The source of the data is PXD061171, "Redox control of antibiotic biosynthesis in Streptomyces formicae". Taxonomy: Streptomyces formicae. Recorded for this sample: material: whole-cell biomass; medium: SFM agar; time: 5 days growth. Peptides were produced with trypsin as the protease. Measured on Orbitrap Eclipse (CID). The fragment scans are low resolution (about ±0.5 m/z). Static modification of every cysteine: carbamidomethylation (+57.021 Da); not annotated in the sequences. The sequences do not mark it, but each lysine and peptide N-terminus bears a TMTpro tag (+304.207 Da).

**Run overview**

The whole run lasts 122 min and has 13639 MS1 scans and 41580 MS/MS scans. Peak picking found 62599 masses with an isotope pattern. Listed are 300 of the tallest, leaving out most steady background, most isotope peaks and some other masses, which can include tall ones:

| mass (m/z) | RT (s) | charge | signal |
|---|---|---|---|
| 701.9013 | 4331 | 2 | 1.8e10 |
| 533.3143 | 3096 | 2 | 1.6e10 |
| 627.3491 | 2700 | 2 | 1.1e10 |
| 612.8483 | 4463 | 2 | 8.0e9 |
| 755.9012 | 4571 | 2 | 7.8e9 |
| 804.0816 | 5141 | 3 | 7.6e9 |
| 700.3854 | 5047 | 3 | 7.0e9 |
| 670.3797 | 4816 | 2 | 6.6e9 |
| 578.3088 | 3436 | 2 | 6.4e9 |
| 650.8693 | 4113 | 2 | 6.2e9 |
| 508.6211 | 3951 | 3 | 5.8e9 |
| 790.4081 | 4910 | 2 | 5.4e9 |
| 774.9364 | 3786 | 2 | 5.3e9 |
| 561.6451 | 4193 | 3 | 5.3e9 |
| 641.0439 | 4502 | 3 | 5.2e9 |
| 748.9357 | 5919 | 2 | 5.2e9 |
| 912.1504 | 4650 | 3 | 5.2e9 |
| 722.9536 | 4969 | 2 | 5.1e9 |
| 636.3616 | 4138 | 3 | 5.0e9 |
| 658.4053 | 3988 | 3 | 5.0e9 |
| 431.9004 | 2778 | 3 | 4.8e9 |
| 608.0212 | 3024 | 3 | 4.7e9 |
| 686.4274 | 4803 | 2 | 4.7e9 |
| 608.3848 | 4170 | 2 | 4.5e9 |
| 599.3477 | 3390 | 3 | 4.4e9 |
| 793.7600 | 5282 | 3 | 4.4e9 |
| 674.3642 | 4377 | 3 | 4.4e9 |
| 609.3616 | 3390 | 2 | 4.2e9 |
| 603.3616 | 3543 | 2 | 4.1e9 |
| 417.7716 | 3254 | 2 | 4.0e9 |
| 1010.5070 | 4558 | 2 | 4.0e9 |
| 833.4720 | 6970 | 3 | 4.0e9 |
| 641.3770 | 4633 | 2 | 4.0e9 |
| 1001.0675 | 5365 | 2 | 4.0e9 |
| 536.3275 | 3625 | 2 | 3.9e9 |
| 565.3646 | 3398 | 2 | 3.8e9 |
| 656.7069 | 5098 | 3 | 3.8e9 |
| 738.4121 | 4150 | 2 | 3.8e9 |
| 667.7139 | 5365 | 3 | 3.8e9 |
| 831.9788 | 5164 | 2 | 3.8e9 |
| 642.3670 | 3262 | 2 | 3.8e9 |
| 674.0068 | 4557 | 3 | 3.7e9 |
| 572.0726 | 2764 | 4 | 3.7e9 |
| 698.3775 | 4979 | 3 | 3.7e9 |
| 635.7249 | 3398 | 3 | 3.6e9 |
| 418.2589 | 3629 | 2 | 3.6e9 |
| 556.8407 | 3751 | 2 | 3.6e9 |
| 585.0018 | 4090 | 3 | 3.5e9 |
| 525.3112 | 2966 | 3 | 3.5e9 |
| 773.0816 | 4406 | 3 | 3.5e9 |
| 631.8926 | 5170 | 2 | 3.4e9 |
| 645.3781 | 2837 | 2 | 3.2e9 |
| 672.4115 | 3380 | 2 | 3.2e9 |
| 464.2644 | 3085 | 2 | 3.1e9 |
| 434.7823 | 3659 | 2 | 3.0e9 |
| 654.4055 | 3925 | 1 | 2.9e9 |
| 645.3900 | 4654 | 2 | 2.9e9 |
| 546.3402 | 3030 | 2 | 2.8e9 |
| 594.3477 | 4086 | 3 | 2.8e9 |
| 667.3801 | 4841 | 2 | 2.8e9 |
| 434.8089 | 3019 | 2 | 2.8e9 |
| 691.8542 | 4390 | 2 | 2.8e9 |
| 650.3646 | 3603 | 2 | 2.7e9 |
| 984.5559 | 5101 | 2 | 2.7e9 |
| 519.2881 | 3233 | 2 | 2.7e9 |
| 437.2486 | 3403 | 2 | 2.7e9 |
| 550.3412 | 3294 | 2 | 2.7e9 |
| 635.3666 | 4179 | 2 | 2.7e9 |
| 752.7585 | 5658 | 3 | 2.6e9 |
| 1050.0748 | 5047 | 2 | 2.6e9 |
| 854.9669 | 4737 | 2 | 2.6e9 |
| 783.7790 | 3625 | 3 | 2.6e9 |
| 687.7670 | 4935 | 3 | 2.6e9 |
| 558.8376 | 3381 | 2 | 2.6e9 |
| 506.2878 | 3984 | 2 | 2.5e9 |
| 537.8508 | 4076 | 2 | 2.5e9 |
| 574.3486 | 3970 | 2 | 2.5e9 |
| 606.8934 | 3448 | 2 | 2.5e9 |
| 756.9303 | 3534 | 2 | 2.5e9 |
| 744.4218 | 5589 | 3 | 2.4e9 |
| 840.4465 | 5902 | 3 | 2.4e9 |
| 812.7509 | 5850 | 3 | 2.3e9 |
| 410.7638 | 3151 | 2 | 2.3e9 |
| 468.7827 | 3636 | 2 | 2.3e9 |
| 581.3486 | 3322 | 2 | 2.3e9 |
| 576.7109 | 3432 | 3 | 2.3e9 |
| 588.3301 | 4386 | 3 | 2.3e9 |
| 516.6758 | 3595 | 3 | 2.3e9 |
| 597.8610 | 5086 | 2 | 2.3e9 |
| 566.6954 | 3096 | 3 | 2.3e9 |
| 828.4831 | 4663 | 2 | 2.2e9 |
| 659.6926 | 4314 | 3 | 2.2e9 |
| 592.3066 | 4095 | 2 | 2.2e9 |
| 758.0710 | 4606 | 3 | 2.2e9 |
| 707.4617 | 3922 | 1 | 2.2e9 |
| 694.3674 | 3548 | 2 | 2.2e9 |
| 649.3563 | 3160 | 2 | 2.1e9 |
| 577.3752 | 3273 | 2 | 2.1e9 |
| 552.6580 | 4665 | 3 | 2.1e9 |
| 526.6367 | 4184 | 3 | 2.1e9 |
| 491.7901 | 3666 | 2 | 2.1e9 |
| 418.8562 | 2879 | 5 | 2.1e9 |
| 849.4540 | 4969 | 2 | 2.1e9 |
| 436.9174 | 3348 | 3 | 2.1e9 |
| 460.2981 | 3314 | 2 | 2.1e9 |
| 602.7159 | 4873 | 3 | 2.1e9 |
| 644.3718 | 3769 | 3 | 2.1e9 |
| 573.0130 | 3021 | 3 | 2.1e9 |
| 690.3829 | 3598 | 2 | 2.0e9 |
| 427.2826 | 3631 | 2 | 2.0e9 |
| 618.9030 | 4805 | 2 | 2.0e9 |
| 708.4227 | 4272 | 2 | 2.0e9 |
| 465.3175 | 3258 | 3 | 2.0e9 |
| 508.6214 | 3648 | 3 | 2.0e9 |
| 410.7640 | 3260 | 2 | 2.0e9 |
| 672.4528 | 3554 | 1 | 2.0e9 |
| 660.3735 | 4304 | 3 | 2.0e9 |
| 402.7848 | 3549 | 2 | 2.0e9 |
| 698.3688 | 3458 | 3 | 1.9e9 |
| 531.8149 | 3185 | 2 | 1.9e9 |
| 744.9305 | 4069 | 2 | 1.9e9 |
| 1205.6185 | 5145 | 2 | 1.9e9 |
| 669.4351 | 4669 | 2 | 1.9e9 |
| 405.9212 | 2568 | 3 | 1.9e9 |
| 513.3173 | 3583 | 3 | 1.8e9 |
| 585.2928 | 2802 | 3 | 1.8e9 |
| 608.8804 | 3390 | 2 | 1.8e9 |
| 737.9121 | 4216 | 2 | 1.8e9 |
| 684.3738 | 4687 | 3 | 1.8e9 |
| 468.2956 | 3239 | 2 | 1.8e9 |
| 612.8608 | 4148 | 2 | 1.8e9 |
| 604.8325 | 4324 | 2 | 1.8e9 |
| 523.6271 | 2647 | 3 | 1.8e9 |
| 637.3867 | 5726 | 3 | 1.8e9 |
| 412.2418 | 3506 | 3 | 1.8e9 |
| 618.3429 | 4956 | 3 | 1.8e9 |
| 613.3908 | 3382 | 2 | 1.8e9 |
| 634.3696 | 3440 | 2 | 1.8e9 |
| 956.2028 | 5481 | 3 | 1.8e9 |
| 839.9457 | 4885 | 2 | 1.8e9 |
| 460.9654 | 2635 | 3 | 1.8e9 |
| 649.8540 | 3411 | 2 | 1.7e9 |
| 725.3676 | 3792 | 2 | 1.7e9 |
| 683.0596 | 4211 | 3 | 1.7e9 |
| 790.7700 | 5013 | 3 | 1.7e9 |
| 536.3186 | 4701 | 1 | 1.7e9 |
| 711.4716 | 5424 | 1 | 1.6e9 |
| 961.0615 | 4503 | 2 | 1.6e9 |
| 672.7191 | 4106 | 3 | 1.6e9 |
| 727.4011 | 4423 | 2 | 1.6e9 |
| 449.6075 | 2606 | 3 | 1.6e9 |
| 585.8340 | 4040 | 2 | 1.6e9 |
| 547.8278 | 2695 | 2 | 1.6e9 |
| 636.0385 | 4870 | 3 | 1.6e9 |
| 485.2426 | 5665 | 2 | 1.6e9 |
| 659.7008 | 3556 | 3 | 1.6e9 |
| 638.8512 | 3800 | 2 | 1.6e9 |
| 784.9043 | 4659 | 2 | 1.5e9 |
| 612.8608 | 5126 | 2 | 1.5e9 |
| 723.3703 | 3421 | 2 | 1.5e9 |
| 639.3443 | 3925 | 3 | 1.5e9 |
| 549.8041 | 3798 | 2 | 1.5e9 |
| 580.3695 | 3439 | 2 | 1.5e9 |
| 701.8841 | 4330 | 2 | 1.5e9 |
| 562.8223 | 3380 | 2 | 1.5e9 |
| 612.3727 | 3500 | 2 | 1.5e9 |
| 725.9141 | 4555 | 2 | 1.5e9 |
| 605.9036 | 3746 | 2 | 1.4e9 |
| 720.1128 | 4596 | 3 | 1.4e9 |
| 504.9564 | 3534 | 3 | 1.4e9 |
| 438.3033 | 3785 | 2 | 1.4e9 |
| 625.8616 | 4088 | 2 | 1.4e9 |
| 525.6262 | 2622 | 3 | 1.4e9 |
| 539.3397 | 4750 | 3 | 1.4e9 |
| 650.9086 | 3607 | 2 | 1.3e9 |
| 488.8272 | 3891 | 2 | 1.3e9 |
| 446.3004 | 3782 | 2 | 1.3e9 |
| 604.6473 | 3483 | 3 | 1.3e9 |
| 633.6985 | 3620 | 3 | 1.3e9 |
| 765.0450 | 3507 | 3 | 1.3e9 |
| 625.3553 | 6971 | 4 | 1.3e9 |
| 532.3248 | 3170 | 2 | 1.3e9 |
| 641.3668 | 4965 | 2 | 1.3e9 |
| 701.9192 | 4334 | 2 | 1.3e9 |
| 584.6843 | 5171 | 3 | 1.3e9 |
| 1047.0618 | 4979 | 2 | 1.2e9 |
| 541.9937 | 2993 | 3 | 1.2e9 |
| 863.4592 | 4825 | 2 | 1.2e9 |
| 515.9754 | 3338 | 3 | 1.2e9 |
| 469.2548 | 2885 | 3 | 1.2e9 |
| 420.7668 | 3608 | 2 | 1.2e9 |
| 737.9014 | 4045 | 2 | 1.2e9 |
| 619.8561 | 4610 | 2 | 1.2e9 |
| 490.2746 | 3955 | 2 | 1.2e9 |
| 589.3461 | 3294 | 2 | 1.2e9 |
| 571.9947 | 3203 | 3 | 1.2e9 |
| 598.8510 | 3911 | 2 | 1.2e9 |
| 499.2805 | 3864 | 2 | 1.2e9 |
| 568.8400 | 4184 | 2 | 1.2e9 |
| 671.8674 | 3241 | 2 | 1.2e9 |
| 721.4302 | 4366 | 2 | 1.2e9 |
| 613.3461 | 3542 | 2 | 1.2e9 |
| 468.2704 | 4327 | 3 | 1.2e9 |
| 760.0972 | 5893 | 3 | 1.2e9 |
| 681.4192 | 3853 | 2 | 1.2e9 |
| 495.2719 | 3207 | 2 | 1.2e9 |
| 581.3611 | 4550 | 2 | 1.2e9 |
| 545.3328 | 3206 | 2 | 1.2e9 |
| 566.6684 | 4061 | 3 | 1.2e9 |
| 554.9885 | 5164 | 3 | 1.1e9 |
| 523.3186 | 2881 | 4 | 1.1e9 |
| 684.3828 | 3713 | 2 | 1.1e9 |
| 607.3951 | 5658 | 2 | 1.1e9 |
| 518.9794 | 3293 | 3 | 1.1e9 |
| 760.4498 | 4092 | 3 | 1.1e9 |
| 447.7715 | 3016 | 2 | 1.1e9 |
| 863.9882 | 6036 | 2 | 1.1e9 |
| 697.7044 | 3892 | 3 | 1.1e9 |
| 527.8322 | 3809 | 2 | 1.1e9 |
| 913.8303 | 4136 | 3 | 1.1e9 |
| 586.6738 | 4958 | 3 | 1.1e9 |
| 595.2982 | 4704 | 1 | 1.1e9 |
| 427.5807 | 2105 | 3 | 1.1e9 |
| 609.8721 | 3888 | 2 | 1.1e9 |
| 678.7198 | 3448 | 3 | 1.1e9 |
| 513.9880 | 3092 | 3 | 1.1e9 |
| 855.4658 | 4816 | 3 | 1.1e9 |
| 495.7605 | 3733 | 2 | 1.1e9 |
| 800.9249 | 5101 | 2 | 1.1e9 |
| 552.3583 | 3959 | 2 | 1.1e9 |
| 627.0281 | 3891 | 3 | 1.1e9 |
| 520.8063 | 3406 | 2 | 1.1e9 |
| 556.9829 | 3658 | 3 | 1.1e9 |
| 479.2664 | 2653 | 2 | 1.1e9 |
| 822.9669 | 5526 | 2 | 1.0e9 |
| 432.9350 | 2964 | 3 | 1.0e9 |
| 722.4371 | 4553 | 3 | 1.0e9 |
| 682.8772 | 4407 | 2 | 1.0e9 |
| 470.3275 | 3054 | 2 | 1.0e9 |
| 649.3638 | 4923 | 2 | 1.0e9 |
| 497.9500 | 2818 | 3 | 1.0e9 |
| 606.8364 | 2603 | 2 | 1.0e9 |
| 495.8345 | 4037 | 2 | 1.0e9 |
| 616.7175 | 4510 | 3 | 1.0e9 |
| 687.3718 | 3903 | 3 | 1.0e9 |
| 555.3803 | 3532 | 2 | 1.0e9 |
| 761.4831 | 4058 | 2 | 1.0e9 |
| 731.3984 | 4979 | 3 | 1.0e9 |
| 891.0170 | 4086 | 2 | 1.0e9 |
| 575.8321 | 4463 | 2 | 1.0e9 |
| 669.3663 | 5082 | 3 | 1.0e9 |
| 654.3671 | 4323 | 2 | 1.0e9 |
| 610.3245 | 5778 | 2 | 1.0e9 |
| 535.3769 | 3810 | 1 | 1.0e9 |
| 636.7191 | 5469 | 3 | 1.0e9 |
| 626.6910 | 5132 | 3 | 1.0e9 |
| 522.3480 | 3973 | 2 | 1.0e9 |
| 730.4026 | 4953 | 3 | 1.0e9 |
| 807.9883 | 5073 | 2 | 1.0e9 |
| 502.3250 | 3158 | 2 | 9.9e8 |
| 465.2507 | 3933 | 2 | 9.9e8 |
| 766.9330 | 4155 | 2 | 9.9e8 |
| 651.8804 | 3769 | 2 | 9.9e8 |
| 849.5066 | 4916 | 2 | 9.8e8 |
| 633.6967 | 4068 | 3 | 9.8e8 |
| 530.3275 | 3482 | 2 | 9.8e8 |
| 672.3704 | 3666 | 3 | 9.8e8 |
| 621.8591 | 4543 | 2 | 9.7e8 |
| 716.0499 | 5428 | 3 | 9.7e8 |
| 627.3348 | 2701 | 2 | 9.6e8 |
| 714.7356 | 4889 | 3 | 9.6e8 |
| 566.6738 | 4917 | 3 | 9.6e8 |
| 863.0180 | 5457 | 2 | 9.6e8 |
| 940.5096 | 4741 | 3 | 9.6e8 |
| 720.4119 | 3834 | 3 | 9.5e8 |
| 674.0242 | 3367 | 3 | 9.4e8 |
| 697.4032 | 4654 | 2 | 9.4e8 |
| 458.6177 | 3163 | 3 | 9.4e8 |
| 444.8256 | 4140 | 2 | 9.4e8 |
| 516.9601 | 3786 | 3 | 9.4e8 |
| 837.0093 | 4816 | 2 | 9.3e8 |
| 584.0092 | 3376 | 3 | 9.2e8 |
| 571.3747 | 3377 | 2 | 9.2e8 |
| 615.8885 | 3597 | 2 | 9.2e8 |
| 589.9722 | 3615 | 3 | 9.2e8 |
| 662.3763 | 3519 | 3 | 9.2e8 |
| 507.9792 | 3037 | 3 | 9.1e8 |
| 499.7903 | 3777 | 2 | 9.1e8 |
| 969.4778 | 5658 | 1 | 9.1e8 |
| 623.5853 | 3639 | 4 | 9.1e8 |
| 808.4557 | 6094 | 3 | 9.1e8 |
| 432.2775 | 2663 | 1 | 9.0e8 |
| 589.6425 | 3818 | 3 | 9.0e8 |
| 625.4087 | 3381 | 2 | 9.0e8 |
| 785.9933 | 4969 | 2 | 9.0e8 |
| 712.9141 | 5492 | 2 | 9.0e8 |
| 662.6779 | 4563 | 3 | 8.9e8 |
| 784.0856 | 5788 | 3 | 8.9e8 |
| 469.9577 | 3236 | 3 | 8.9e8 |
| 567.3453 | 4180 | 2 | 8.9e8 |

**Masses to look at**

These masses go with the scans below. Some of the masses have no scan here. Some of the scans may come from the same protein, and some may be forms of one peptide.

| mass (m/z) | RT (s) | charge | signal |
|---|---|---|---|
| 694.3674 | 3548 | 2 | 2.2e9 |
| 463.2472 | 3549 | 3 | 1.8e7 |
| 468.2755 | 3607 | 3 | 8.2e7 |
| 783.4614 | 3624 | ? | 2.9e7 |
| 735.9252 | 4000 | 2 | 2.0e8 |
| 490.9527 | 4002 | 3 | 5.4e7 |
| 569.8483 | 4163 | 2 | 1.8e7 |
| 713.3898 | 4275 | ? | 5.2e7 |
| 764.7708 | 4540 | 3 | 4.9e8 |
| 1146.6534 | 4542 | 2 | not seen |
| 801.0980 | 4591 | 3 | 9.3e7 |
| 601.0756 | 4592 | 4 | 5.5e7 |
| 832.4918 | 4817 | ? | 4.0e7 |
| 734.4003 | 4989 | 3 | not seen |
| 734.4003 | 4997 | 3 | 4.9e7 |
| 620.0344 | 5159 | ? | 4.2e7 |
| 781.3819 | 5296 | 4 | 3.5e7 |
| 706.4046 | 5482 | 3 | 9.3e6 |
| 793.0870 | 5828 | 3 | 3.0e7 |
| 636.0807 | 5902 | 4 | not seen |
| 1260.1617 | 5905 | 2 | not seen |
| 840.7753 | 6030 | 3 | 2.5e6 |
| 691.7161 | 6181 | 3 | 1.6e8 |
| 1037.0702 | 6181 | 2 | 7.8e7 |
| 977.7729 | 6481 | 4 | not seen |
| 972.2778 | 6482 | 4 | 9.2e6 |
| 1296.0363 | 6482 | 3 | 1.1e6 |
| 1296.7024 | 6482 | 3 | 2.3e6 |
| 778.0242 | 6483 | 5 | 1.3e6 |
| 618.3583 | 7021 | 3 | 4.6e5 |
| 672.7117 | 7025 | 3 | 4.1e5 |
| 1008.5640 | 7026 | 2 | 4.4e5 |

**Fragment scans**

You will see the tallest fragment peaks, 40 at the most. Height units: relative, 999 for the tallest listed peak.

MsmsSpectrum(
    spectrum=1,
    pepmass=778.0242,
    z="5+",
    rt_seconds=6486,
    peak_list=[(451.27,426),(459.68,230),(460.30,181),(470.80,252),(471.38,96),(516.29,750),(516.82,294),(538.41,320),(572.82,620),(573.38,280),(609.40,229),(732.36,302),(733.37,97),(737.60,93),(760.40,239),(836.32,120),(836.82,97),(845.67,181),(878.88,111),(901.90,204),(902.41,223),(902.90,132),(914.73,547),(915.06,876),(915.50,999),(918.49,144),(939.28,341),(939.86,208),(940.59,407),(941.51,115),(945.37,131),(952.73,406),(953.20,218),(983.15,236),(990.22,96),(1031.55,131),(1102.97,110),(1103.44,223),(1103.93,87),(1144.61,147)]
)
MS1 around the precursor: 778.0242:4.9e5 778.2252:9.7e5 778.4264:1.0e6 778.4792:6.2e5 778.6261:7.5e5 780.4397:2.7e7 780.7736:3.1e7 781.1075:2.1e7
Assignments:
451.27	y1
538.41	y2
609.40	y3
940.59	y6
470.80	y6(2+)
983.15	y16(2+)
915.06	y22(3+)
952.73	y23(3+)
990.22	y24(3+)
732.36	b4
918.49	b5
1031.55	b6
516.29	b6(2+)
1144.61	b7
572.82	b7(2+)
733.37	b4 isotope
941.51	y6 isotope
Suggested sequence: ELANWLIPDWELHPESVEAVTVLPSFASK
Assignment confidence: 0.90

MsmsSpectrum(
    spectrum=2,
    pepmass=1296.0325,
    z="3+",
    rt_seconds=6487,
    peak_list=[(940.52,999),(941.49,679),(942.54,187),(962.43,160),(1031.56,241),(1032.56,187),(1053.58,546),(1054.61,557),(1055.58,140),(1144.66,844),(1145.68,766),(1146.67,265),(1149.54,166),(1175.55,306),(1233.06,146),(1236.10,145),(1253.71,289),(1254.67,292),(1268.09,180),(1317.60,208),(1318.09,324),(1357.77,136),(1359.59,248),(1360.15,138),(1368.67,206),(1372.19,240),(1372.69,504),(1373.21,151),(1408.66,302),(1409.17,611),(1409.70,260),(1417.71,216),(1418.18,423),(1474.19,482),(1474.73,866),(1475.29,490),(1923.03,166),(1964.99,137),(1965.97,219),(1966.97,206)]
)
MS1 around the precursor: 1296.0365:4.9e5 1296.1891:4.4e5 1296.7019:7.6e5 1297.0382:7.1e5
The same neutral mass as scan 1, at another charge and at about the same time. Shared peaks include that scan's b6, b7 and y6.
Assignments:
940.52	y6
1053.58	y7
1253.71	y9
1964.99	y16
1372.19	y22(2+)
1031.56	b6
1144.66	b7
1268.09	b19(2+)
1317.60	b20(2+)
1417.71	b22(2+)
1474.19	b23(2+)
941.49	y6 isotope
1032.56	b6 isotope
1145.68	b7 isotope
Suggested sequence: ELANWLIPDWELHPESVEAVTVLPSFASK
Assignment confidence: 0.90

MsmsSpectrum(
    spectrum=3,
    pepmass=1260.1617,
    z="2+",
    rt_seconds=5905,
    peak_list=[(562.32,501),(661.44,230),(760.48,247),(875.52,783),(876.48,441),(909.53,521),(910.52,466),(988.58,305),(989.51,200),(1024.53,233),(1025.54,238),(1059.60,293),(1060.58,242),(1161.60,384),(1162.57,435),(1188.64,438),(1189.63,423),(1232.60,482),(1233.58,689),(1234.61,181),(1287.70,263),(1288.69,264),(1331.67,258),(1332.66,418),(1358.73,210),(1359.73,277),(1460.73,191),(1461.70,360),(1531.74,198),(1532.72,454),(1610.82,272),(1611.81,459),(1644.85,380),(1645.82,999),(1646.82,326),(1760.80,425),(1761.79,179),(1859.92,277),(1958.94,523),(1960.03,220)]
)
Assignments:
909.53	y7
1024.53	y8
1161.60	y9
1232.60	y10
1331.67	y11
1460.73	y12
1531.74	y13
1644.85	y14
562.32	b3
661.44	b4
760.48	b5
875.52	b6
988.58	b7
1059.60	b8
1188.64	b9
1287.70	b10
1358.73	b11
1610.82	b13
876.48	b6 isotope
989.51	b7 isotope
1060.58	b8 isotope
1288.69	b10 isotope
Suggested sequence: AADVVDLAEVAHDVQFVNFR
Assignment confidence: 0.99

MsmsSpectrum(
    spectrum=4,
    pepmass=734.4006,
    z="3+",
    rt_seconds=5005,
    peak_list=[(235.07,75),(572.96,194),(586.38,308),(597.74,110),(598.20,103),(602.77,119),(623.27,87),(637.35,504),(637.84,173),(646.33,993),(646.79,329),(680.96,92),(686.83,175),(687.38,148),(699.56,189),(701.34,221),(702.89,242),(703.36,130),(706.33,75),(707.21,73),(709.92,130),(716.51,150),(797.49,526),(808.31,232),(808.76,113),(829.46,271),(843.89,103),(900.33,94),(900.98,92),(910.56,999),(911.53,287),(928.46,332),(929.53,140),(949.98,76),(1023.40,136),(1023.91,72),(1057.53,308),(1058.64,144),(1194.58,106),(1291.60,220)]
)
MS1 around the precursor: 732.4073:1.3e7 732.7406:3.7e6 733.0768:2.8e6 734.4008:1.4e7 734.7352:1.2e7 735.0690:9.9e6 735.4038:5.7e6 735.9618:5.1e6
Assignments:
586.38	y5
701.34	y6
829.46	y7
928.46	y8
1057.53	y9
1194.58	y10
597.74	y10(2+)
1291.60	y11
646.33	y11(2+)
702.89	y12(2+)
797.49	b4
910.56	b5
572.96	b7(2+)
637.35	b8(2+)
686.83	b9(2+)
808.31	b11(2+)
843.89	b12(2+)
900.33	b13(2+)
949.98	b14(2+)
911.53	b5 isotope
929.53	y8 isotope
1058.64	y9 isotope
Suggested sequence: LYSEIPHEVQDALVQR
Assignment confidence: 0.99

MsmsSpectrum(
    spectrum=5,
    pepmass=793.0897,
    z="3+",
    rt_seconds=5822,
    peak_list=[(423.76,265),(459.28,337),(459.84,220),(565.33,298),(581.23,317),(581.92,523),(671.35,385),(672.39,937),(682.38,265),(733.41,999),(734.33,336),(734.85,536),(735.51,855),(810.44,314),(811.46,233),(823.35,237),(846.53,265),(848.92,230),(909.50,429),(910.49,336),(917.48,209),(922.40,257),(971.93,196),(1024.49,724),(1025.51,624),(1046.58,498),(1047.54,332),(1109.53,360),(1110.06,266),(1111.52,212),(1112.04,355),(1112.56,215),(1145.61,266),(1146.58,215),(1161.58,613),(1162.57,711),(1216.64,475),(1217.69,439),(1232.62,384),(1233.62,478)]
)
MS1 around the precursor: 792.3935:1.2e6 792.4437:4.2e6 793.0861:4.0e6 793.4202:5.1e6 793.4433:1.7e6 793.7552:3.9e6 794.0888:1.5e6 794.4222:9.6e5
Relative to scan 3, this peptide measures about 142.06 Da lighter. Recurring here: scan 3's y7, y8, y9 and y10. Shifted by that mass: scan 3's b6 to 733.41 (b4 here), b7 to 846.53 (b5 here), b8 to 917.48 (b6 here), b9 to 1046.58 (b7 here), b10 to 1145.61 (b8 here).
Assignments:
682.38	y5
810.44	y6
909.50	y7
1024.49	y8
1161.58	y9
581.23	y9(2+)
1232.62	y10
823.35	y14(2+)
733.41	b4
846.53	b5
423.76	b5(2+)
917.48	b6
1046.58	b7
1145.61	b8
1216.64	b9
734.85	b11(2+)
848.92	b13(2+)
922.40	b14(2+)
971.93	b15(2+)
734.33	b4 isotope
1047.54	b7 isotope
1146.58	b8 isotope
1217.69	b9 isotope
Suggested sequence: DVVDLAEVAHDVQFVNFR
Assignment confidence: 0.99

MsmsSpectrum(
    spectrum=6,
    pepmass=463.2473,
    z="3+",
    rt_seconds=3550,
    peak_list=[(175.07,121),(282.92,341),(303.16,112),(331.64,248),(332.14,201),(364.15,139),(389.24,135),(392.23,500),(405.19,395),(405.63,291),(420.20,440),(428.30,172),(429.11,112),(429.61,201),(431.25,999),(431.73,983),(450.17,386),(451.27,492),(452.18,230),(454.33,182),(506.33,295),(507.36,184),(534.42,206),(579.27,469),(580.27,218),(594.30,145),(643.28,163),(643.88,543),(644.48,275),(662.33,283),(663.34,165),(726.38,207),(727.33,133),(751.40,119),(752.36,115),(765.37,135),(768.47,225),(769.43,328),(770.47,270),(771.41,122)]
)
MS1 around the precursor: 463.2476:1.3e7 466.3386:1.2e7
Assignments:
175.07	y1
303.16	y3
450.17	y4
579.27	y5
726.38	y6
364.15	y6(2+)
662.33	b3
405.19	b4(2+)
506.33	a2
534.42	b6-18(2+) or b2
580.27	y5 isotope
Suggested sequence: TQQFEFAGR
Assignment confidence: 0.99

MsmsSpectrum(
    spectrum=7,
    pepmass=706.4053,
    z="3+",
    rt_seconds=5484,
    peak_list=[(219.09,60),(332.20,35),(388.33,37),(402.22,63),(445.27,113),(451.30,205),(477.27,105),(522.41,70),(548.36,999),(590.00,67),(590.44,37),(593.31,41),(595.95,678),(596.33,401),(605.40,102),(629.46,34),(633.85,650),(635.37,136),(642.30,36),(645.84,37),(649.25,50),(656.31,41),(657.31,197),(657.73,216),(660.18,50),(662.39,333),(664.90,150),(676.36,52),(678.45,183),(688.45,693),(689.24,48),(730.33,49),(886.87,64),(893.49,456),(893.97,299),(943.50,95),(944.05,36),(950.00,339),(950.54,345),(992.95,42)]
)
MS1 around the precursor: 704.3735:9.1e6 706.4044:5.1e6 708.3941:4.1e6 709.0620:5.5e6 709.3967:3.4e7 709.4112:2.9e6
Assignments: none made
Suggested sequence: unassigned

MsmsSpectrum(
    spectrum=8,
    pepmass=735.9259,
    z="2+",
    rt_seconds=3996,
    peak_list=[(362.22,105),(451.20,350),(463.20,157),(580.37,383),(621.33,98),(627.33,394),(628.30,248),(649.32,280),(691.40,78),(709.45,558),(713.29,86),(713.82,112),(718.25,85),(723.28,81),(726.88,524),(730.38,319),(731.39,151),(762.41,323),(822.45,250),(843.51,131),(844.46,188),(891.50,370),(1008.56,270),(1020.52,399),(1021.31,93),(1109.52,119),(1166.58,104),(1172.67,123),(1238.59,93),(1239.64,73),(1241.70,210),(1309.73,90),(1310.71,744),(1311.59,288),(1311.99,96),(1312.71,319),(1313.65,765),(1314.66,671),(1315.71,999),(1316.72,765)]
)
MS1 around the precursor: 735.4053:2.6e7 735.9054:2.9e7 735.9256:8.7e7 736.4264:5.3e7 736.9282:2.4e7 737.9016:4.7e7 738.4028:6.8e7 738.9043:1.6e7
Assignments:
451.20	y1
580.37	y2
709.45	y3
822.45	y4
1008.56	y5
1109.52	y6
362.22	b1
463.20	b2
649.32	b3
762.41	b4
891.50	b5
1020.52	b6
691.40	y3-18
621.33	a3
726.88	prec-18(2+)
Suggested sequence: GTWIEEK
Assignment confidence: 0.99

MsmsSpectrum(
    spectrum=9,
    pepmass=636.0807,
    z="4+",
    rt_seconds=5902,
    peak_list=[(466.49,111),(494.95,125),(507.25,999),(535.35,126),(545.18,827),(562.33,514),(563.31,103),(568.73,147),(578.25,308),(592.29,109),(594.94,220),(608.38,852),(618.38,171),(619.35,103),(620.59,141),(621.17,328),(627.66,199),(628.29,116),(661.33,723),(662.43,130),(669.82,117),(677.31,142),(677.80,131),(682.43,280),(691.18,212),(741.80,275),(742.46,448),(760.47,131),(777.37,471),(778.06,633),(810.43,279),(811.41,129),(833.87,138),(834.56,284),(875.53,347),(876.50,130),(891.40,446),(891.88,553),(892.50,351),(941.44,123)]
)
Compared with scan 3, the neutral mass is about 21.98 Da heavier. Recurring here: that scan's b3, b4, b5 and b6.
Assignments:
535.35	y4
682.43	y5
810.43	y6
592.29	y9(2+)
677.31	y11(2+)
741.80	y12(2+)
777.37	y13(2+)
833.87	y14(2+)
891.88	y15(2+)
941.44	y16(2+)
562.33	b3
661.33	b4
760.47	b5
875.53	b6
494.95	y12(3+) or b7(2+)
594.94	y15(3+) or b9(2+)
627.66	y16(3+) or y10(2+)
563.31	b3 isotope
662.43	b4 isotope
811.41	y6 isotope
876.50	b6 isotope
Suggested sequence: AADVVDLAEVAHDVQFVNFR, carrying a sodium ion in place of a proton (+21.982 Da) at an undetermined site
Assignment confidence: 0.90

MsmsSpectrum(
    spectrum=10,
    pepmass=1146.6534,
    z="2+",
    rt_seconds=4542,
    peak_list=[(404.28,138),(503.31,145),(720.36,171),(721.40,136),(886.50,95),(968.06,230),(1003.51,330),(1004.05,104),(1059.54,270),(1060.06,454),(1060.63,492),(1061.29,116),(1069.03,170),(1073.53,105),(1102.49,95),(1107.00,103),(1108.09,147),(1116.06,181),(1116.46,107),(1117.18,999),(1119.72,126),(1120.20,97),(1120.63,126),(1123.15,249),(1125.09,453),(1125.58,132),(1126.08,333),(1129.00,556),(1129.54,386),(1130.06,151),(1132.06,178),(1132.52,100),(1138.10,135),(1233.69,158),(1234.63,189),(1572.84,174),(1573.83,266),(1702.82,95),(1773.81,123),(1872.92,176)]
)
Assignments:
720.36	y6
404.28	b1
503.31	b2
1233.69	b11
1572.84	b14
1060.06	b19(2+)
886.50	y18-18(2+) or b16(2+)
1003.51	b18(2+) or b9-17
1059.54	y9 or b10-18
Suggested sequence: VVASGGTSGGRPLEVVYALR
Assignment confidence: 0.85
Competing matches: something unlisted (0.15)

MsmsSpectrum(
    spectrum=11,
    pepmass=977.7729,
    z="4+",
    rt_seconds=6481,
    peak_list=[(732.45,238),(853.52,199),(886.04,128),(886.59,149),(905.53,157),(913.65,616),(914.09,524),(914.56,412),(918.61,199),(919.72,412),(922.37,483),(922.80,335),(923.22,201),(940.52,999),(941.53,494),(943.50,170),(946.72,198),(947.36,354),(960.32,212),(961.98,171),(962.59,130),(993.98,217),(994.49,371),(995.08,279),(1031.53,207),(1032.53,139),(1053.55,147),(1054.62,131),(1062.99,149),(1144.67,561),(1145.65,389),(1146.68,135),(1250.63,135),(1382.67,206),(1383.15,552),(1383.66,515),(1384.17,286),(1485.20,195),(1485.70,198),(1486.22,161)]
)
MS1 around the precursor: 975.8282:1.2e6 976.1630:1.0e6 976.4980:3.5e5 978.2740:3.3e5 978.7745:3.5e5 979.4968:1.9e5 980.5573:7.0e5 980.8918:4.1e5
Assignments:
940.52	y6
1053.55	y7
994.49	y16(2+)
1062.99	y17(2+)
1383.15	y22(2+)
922.37	y22(3+)
732.45	b4
918.61	b5
1031.53	b6
1144.67	b7
961.98	b13(2+)
1485.20	b23(2+)
941.53	y6 isotope
1032.53	b6 isotope
1145.65	b7 isotope
Suggested sequence: ELANWLIPDWELHPESVEAVTVLPSFASK + a sodium ion in place of a proton (+21.982 Da) (site open)
Assignment confidence: 0.40
Competing matches: something unlisted (0.60)

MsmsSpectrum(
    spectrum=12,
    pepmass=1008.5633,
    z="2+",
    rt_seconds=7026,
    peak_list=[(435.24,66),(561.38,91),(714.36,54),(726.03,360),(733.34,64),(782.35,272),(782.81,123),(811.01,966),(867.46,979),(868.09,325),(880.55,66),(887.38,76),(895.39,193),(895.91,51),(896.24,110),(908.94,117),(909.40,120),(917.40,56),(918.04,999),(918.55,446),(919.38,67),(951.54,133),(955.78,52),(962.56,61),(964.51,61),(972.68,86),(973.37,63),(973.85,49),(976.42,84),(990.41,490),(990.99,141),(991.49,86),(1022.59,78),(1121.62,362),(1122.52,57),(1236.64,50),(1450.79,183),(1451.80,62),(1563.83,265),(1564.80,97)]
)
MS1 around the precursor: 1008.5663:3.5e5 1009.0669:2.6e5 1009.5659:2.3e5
Assignments:
895.39	y8
733.34	b4
880.55	b5
951.54	b6
1022.59	b7
1121.62	b8
1236.64	b9
1450.79	b11
1563.83	b12
435.24	y4-18
976.42	y9-18
1122.52	b8 isotope
1451.80	b11 isotope
1564.80	b12 isotope
Suggested sequence: TITLFAAVDDVLGLTY
Assignment confidence: 0.90

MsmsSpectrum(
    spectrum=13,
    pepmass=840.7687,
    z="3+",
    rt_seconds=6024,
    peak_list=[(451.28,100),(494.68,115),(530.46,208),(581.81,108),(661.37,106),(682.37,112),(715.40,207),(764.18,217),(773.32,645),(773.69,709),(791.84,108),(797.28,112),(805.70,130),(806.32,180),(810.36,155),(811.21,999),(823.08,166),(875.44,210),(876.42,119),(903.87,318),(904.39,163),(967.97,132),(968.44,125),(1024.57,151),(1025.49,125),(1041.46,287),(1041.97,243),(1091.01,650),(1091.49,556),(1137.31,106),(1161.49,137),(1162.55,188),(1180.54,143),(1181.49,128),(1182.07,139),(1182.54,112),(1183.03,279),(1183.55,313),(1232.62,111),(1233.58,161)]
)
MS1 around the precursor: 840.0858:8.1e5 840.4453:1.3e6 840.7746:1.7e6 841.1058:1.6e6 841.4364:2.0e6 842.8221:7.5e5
Assignments:
682.37	y5
811.21	y6
1162.55	y9
1233.58	y10
661.37	b4
875.44	b6
806.32	b13(2+)
1091.01	b18-18(2+)
581.81	y9(2+) or y15-18(3+)
876.42	b6 isotope
Suggested sequence: AADVVDLAEVAHDVQ[Deamidated]FVNFR
Assignment confidence: 0.40
Competing matches: AADVVDLAEVAHDVQFVN[Deamidated]FR (0.05); something unlisted (0.55)

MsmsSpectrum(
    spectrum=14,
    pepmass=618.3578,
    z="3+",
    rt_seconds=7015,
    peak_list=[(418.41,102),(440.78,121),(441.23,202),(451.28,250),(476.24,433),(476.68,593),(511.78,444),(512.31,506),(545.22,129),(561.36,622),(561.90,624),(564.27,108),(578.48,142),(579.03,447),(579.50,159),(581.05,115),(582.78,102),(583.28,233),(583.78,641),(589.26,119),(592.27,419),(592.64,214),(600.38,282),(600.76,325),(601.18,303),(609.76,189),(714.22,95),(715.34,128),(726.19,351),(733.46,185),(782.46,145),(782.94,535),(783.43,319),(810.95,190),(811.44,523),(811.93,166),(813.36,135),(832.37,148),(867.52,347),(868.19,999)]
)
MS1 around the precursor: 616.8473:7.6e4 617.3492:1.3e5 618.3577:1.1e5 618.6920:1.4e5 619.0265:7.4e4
Assignments:
733.46	b4
512.31	b7(2+)
561.36	b8(2+)
726.19	b11(2+)
782.94	b12(2+)
811.44	b13(2+)
867.52	b14(2+)
592.27	a3
Suggested sequence: TITLFAAVDDVLGLT
Assignment confidence: 0.60
Competing matches: something unlisted (0.40)

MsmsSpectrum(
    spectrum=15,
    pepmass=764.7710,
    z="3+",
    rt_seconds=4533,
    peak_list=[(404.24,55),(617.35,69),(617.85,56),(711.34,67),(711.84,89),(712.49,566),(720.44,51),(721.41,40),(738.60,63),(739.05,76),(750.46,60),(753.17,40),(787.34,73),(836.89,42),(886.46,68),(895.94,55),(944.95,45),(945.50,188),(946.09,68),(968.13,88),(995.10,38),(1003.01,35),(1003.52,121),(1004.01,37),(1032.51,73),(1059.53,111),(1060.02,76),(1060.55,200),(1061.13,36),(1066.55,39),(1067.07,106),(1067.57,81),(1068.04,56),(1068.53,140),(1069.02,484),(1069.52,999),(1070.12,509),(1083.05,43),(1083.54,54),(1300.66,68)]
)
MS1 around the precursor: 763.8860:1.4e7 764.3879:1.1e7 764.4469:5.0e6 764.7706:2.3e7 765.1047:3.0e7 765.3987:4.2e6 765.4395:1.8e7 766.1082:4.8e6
Assignments:
720.44	y6
944.95	y19(2+)
404.24	b1
617.35	b11(2+)
1003.01	b18(2+)
750.46	y14-18(2+)
1059.53	y9 or b19(2+)
Suggested sequence: VVASGGTSGGRPLEVVYALR
Assignment confidence: 0.80
Competing matches: something unlisted (0.20)

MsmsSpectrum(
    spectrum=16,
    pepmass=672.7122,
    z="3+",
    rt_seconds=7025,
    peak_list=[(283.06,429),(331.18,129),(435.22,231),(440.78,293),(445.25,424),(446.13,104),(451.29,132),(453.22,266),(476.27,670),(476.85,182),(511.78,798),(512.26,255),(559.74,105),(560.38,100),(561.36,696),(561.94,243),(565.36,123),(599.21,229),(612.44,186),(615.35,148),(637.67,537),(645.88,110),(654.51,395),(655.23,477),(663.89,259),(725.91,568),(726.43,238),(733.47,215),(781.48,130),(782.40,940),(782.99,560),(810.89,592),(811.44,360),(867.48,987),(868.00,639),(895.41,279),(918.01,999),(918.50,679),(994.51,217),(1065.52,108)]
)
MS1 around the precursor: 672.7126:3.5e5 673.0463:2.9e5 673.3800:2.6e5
Assignments:
283.06	y2
453.22	y4
895.41	y8
994.51	y9
1065.52	y10
733.47	b4
440.78	b5(2+)
561.36	b8(2+)
725.91	b11(2+)
782.40	b12(2+)
810.89	b13(2+)
867.48	b14(2+)
918.01	b15(2+)
435.22	y4-18
Suggested sequence: TITLFAAVDDVLGLTY
Assignment confidence: 0.90

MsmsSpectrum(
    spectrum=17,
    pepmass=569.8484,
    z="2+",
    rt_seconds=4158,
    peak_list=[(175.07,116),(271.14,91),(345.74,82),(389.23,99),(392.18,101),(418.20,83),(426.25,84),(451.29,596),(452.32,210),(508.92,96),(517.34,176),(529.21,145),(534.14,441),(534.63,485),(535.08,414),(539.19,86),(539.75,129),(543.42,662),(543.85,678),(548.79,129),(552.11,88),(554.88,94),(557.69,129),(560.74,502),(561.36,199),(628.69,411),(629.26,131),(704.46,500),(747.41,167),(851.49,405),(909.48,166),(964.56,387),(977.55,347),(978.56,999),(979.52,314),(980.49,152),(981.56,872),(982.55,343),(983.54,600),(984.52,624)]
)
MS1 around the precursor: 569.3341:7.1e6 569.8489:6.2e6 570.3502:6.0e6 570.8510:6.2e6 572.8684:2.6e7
Assignments:
175.07	y1
747.41	y7
392.18	b1
704.46	b5
851.49	b6
964.56	b7
271.14	y2-17
418.20	y3-17
560.74	prec-18(2+)
Suggested sequence: SAGALFIR
Assignment confidence: 0.95

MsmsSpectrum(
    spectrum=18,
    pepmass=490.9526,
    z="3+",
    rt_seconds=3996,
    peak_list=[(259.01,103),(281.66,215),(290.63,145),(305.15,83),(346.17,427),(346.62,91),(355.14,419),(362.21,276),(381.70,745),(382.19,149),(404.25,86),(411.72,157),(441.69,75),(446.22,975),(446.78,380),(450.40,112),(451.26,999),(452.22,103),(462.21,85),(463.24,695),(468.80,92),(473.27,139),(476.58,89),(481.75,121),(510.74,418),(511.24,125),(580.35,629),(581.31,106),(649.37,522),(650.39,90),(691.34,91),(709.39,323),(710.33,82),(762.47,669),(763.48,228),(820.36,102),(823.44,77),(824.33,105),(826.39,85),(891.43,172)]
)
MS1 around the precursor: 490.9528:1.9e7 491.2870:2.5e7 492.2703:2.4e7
Same neutral mass as scan 8, at another charge and at about the same time. Shared peaks include that scan's b1, b2, b3, b4, b5, y1, y2 and y3.
Assignments:
451.26	y1
580.35	y2
290.63	y2(2+)
709.39	y3
355.14	y3(2+)
411.72	y4(2+)
362.21	b1
463.24	b2
649.37	b3
762.47	b4
381.70	b4(2+)
891.43	b5
446.22	b5(2+)
510.74	b6(2+)
691.34	y3-18
452.22	y1 isotope
581.31	y2 isotope
650.39	b3 isotope
710.33	y3 isotope
763.48	b4 isotope
Suggested sequence: GTWIEEK
Assignment confidence: 0.99

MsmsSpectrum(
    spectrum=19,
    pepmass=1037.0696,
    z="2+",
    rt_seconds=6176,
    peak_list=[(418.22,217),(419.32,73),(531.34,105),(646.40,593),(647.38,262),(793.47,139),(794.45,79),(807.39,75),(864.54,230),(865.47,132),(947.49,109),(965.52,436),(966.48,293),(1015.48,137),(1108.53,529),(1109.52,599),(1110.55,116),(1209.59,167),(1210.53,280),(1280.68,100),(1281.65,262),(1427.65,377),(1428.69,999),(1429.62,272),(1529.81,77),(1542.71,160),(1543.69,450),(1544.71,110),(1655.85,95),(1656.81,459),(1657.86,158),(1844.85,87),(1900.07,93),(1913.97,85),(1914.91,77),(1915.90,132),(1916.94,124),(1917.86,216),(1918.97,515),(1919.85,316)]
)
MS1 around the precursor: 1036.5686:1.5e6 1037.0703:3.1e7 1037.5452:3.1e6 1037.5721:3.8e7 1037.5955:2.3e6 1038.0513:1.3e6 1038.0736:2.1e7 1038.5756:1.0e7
Assignments:
807.39	y6
1108.53	y9
1209.59	y10
1280.68	y11
1427.65	y12
1542.71	y13
1655.85	y14
418.22	b1
531.34	b2
646.40	b3
793.47	b4
864.54	b5
965.52	b6
1657.86	b12
947.49	b6-18
419.32	b1 isotope
647.38	b3 isotope
794.45	b4 isotope
865.47	b5 isotope
966.48	b6 isotope
Suggested sequence: LIDFATPGFYVEQLR
Assignment confidence: 0.99

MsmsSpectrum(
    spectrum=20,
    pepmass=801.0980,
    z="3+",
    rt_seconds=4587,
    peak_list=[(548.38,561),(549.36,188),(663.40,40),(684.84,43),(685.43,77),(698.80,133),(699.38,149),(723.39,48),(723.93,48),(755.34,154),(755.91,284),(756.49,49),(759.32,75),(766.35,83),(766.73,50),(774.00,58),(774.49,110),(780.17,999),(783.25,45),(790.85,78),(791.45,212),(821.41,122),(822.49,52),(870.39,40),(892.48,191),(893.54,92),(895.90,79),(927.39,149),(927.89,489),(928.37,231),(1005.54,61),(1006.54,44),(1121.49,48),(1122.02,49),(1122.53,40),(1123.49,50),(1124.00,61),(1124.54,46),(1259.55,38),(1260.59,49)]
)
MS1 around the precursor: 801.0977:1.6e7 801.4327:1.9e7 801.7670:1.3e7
Assignments:
548.38	y2
663.40	y3
821.41	y5
892.48	y6
1005.54	y7
1259.55	b9
698.80	b10(2+)
755.34	b11(2+)
790.85	b12(2+)
927.89	b15(2+)
549.36	y2 isotope
822.49	y5 isotope
893.54	y6 isotope
1006.54	y7 isotope
Suggested sequence: FM[Oxidation]GAYQLAGHLAGTDPK
Assignment confidence: 0.90

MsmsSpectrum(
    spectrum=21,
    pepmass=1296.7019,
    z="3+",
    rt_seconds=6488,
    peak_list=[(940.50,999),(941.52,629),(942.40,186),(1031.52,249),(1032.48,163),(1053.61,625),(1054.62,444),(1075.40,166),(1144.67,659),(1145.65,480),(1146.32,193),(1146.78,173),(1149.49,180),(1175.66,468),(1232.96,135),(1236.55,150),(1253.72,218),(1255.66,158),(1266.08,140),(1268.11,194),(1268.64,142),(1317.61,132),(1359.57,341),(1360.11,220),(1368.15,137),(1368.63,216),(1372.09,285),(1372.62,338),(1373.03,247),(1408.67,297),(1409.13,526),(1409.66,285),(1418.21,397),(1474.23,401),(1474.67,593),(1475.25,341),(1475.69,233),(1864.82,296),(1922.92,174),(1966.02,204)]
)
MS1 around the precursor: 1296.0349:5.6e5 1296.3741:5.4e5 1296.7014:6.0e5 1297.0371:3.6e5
Assignments:
940.50	y6
1053.61	y7
1253.72	y9
1266.08	y20(2+)
1372.09	y22(2+)
1922.92	b13
1075.40	b15(2+)
1232.96	b18(2+)
1268.11	b19(2+)
1317.61	b20(2+)
1368.63	b21(2+)
1418.21	b22(2+)
1474.67	b23(2+)
1236.55	y9-17
1408.67	b22-18(2+)
941.52	y6 isotope
1054.62	y7 isotope
Suggested sequence: ELAN[Deamidated]WLIPDWELHPESVEAVTVLPSFASK picked at isotope +1
Assignment confidence: 0.90

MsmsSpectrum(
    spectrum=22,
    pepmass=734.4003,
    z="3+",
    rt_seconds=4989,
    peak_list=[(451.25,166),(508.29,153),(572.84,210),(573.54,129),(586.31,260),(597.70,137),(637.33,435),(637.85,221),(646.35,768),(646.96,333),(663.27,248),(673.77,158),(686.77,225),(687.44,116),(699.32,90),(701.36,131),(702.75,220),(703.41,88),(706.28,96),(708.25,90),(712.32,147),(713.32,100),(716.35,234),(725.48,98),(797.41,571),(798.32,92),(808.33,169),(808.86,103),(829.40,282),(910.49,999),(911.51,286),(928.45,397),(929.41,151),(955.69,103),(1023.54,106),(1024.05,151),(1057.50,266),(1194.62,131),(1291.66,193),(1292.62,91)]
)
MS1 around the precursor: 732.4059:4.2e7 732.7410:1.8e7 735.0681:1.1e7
Same precursor as scan 4 and at about the same time. The peaks in common include that scan's y7, y8, y9, y10, y10(2+), y11, y11(2+) and y12(2+).
Assignments:
586.31	y5
701.36	y6
829.40	y7
928.45	y8
1057.50	y9
1194.62	y10
597.70	y10(2+)
1291.66	y11
646.35	y11(2+)
702.75	y12(2+)
797.41	b4
910.49	b5
572.84	b7(2+)
637.33	b8(2+)
686.77	b9(2+)
808.33	b11(2+)
798.32	b4 isotope
911.51	b5 isotope
929.41	y8 isotope
1292.62	y11 isotope
Suggested sequence: LYSEIPHEVQDALVQR
Assignment confidence: 0.99

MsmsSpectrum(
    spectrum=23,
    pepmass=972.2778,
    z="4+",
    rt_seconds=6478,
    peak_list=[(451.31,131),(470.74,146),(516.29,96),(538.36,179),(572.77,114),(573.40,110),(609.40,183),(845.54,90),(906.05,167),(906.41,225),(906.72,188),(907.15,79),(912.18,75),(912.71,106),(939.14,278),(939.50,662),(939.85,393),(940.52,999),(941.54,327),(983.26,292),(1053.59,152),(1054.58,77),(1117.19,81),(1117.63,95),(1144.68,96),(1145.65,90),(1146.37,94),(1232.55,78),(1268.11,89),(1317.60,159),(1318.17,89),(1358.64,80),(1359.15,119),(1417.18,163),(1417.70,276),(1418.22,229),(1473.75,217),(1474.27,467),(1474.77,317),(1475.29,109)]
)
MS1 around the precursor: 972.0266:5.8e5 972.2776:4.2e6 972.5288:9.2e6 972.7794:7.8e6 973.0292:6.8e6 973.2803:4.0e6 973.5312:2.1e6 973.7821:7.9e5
The same neutral mass as scan 1, at another charge and at about the same time. Recurring here: that scan's b6(2+), b7, y1, y2, y3, y6, y6(2+) and y16(2+).
Assignments:
451.31	y1
538.36	y2
609.40	y3
940.52	y6
470.74	y6(2+)
1053.59	y7
983.26	y16(2+)
516.29	b6(2+)
1144.68	b7
1232.55	b18(2+)
1268.11	b19(2+)
1317.60	b20(2+)
1417.70	b22(2+)
1474.27	b23(2+)
1359.15	b21-17(2+) or b21-18(2+)
941.54	y6 isotope
1054.58	y7 isotope
Suggested sequence: ELANWLIPDWELHPESVEAVTVLPSFASK
Assignment confidence: 0.90

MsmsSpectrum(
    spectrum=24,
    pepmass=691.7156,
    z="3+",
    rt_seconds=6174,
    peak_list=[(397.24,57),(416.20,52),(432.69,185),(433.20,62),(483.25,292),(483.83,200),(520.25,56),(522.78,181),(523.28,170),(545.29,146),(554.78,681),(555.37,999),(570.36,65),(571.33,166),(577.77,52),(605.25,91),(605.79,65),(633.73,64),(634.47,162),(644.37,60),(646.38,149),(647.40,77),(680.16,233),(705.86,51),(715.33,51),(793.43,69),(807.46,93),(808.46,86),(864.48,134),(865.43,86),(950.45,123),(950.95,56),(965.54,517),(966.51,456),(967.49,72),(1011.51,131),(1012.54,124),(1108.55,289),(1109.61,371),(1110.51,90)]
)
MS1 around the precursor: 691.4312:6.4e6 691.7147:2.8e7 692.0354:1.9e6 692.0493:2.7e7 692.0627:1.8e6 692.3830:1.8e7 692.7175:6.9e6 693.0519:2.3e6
Same neutral mass as scan 19, at another charge and at about the same time. Shared peaks include scan 19's b3, b4, b5, b6, y6 and y9.
Assignments:
416.20	y3
545.29	y4
644.37	y5
807.46	y6
1011.51	y8
1108.55	y9
554.78	y9(2+)
605.25	y10(2+)
646.38	b3
793.43	b4
397.24	b4(2+)
864.48	b5
432.69	b5(2+)
965.54	b6
483.25	b6(2+)
715.33	b10(2+)
950.45	b14(2+)
522.78	b7-18(2+)
647.40	b3 isotope
865.43	b5 isotope
Suggested sequence: LIDFATPGFYVEQLR
Assignment confidence: 0.99

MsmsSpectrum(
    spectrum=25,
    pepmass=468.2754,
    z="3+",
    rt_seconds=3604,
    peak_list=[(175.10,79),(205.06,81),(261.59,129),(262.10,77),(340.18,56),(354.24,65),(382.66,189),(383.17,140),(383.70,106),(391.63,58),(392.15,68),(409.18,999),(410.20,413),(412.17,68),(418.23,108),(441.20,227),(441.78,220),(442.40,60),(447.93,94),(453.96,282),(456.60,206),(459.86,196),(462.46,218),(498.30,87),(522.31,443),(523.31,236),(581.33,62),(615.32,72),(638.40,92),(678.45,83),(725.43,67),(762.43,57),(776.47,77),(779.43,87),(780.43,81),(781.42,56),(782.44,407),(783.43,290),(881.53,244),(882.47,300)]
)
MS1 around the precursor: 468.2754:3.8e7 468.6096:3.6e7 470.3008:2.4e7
Assignments:
175.10	y1
409.18	y3
205.06	y3(2+)
522.31	y4
678.45	y6
340.18	y6(2+)
418.23	b1
581.33	b2
638.40	b3
725.43	b4
782.44	b5
391.63	b5(2+)
881.53	b6
441.20	b6(2+)
498.30	b7(2+)
615.32	b9(2+)
462.46	prec-18(3+)
Suggested sequence: LYGSGVLPHR
Assignment confidence: 0.99

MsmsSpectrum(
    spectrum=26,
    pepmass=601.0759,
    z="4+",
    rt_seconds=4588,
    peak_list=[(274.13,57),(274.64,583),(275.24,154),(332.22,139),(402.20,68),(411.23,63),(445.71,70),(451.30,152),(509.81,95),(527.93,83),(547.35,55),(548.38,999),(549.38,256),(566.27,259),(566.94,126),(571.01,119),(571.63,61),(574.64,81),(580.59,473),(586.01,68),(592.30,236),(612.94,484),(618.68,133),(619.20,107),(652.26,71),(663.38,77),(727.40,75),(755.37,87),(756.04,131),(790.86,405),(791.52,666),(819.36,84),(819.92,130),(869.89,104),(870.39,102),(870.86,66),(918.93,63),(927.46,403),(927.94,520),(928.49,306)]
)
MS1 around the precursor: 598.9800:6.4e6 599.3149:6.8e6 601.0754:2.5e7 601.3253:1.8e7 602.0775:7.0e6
The same neutral mass as scan 20, at another charge and at about the same time. The peaks in common include scan 20's b11(2+), b12(2+), b15(2+), y2 and y3.
Assignments:
451.30	y1
548.38	y2
274.64	y2(2+)
663.38	y3
332.22	y3(2+)
411.23	y5(2+)
727.40	b4
509.81	b6(2+)
755.37	b11(2+)
790.86	b12(2+)
819.92	b13(2+)
869.89	b14(2+)
927.94	b15(2+)
549.38	y2 isotope
Suggested sequence: FM[Oxidation]GAYQLAGHLAGTDPK
Assignment confidence: 0.99

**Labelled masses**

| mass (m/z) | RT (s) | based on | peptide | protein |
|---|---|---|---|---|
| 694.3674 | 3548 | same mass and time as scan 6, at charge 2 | TQQFEFAGR | Uncharacterized protein (A0A291QJ05) |
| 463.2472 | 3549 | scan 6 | TQQFEFAGR | Uncharacterized protein (A0A291QJ05) |
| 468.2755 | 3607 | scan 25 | LYGSGVLPHR | Uncharacterized protein (A0A291QJ05) |
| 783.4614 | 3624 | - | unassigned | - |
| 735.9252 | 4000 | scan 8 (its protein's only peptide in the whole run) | GTWIEEK | Trehalose 6-phosphate phosphatase (A0A291QB58) (rests on one peptide) |
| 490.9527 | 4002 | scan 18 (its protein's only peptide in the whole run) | GTWIEEK | Trehalose 6-phosphate phosphatase (A0A291QB58) (rests on one peptide) |
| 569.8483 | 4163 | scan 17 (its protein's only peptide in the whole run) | SAGALFIR | cbiQ (rests on one peptide) |
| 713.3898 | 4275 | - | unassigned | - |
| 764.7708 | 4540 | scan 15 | VVASGGTSGGRPLEVVYALR (uncertain) | Uncharacterized protein (A0A291QJ05), if the peptide is right |
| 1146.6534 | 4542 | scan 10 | VVASGGTSGGRPLEVVYALR | Uncharacterized protein (A0A291QJ05) |
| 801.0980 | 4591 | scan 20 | FM[Oxidation]GAYQLAGHLAGTDPK | Uncharacterized protein (A0A291QJ05) |
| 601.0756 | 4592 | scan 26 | FM[Oxidation]GAYQLAGHLAGTDPK | Uncharacterized protein (A0A291QJ05) |
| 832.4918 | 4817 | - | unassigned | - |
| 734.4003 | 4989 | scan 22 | LYSEIPHEVQDALVQR | Uncharacterized protein (A0A291QJ05) |
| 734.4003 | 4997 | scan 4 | LYSEIPHEVQDALVQR | Uncharacterized protein (A0A291QJ05) |
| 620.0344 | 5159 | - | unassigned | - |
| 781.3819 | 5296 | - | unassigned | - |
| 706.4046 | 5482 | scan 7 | unassigned | - |
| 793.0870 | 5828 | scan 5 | DVVDLAEVAHDVQFVNFR | Uncharacterized protein (A0A291QJ05) |
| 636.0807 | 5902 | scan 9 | AADVVDLAEVAHDVQFVNFR with a sodium ion in place of a proton (+21.982 Da); the site is not settled | Uncharacterized protein (A0A291QJ05) |
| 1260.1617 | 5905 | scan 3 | AADVVDLAEVAHDVQFVNFR | Uncharacterized protein (A0A291QJ05) |
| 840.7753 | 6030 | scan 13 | AADVVDLAEVAHDVQ[Deamidated]FVNFR (only a guess) | Uncharacterized protein (A0A291QJ05), if the peptide is right |
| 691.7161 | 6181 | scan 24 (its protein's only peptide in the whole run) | LIDFATPGFYVEQLR | Dimethylglycine N-methyltransferase (A0A291QND0) (rests on one peptide) |
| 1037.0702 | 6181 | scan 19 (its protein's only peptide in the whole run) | LIDFATPGFYVEQLR | Dimethylglycine N-methyltransferase (A0A291QND0) (rests on one peptide) |
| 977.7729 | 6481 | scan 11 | ELANWLIPDWELHPESVEAVTVLPSFASK with a sodium ion in place of a proton (+21.982 Da); the site is not settled (only a guess) | Uncharacterized protein (A0A291QJ05), if the peptide is right |
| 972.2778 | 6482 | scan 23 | ELANWLIPDWELHPESVEAVTVLPSFASK | Uncharacterized protein (A0A291QJ05) |
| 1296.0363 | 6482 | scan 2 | ELANWLIPDWELHPESVEAVTVLPSFASK | Uncharacterized protein (A0A291QJ05) |
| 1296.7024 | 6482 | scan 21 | ELAN[Deamidated]WLIPDWELHPESVEAVTVLPSFASK picked at isotope +1 | Uncharacterized protein (A0A291QJ05) |
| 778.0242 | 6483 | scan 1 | ELANWLIPDWELHPESVEAVTVLPSFASK | Uncharacterized protein (A0A291QJ05) |
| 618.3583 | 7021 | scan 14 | TITLFAAVDDVLGLT (uncertain) | Uncharacterized protein (A0A291QJ05), if the peptide is right |
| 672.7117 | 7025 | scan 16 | TITLFAAVDDVLGLTY | Uncharacterized protein (A0A291QJ05) |
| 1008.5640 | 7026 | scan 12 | TITLFAAVDDVLGLTY | Uncharacterized protein (A0A291QJ05) |

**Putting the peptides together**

- Scans 1, 2, 3, 4, 5, 6, 9, 10, 12, 16, 20, 21, 22, 23, 25 and 26: 9 peptides of Uncharacterized protein (KY5_6407c, A0A291QJ05). These scans cover residues 25-53, 64-79, 146-165, 177-193, 275-284, 382-390, 417-436 and 440-455 of its 525 residues. Scans 11, 13, 14 and 15 may belong here too.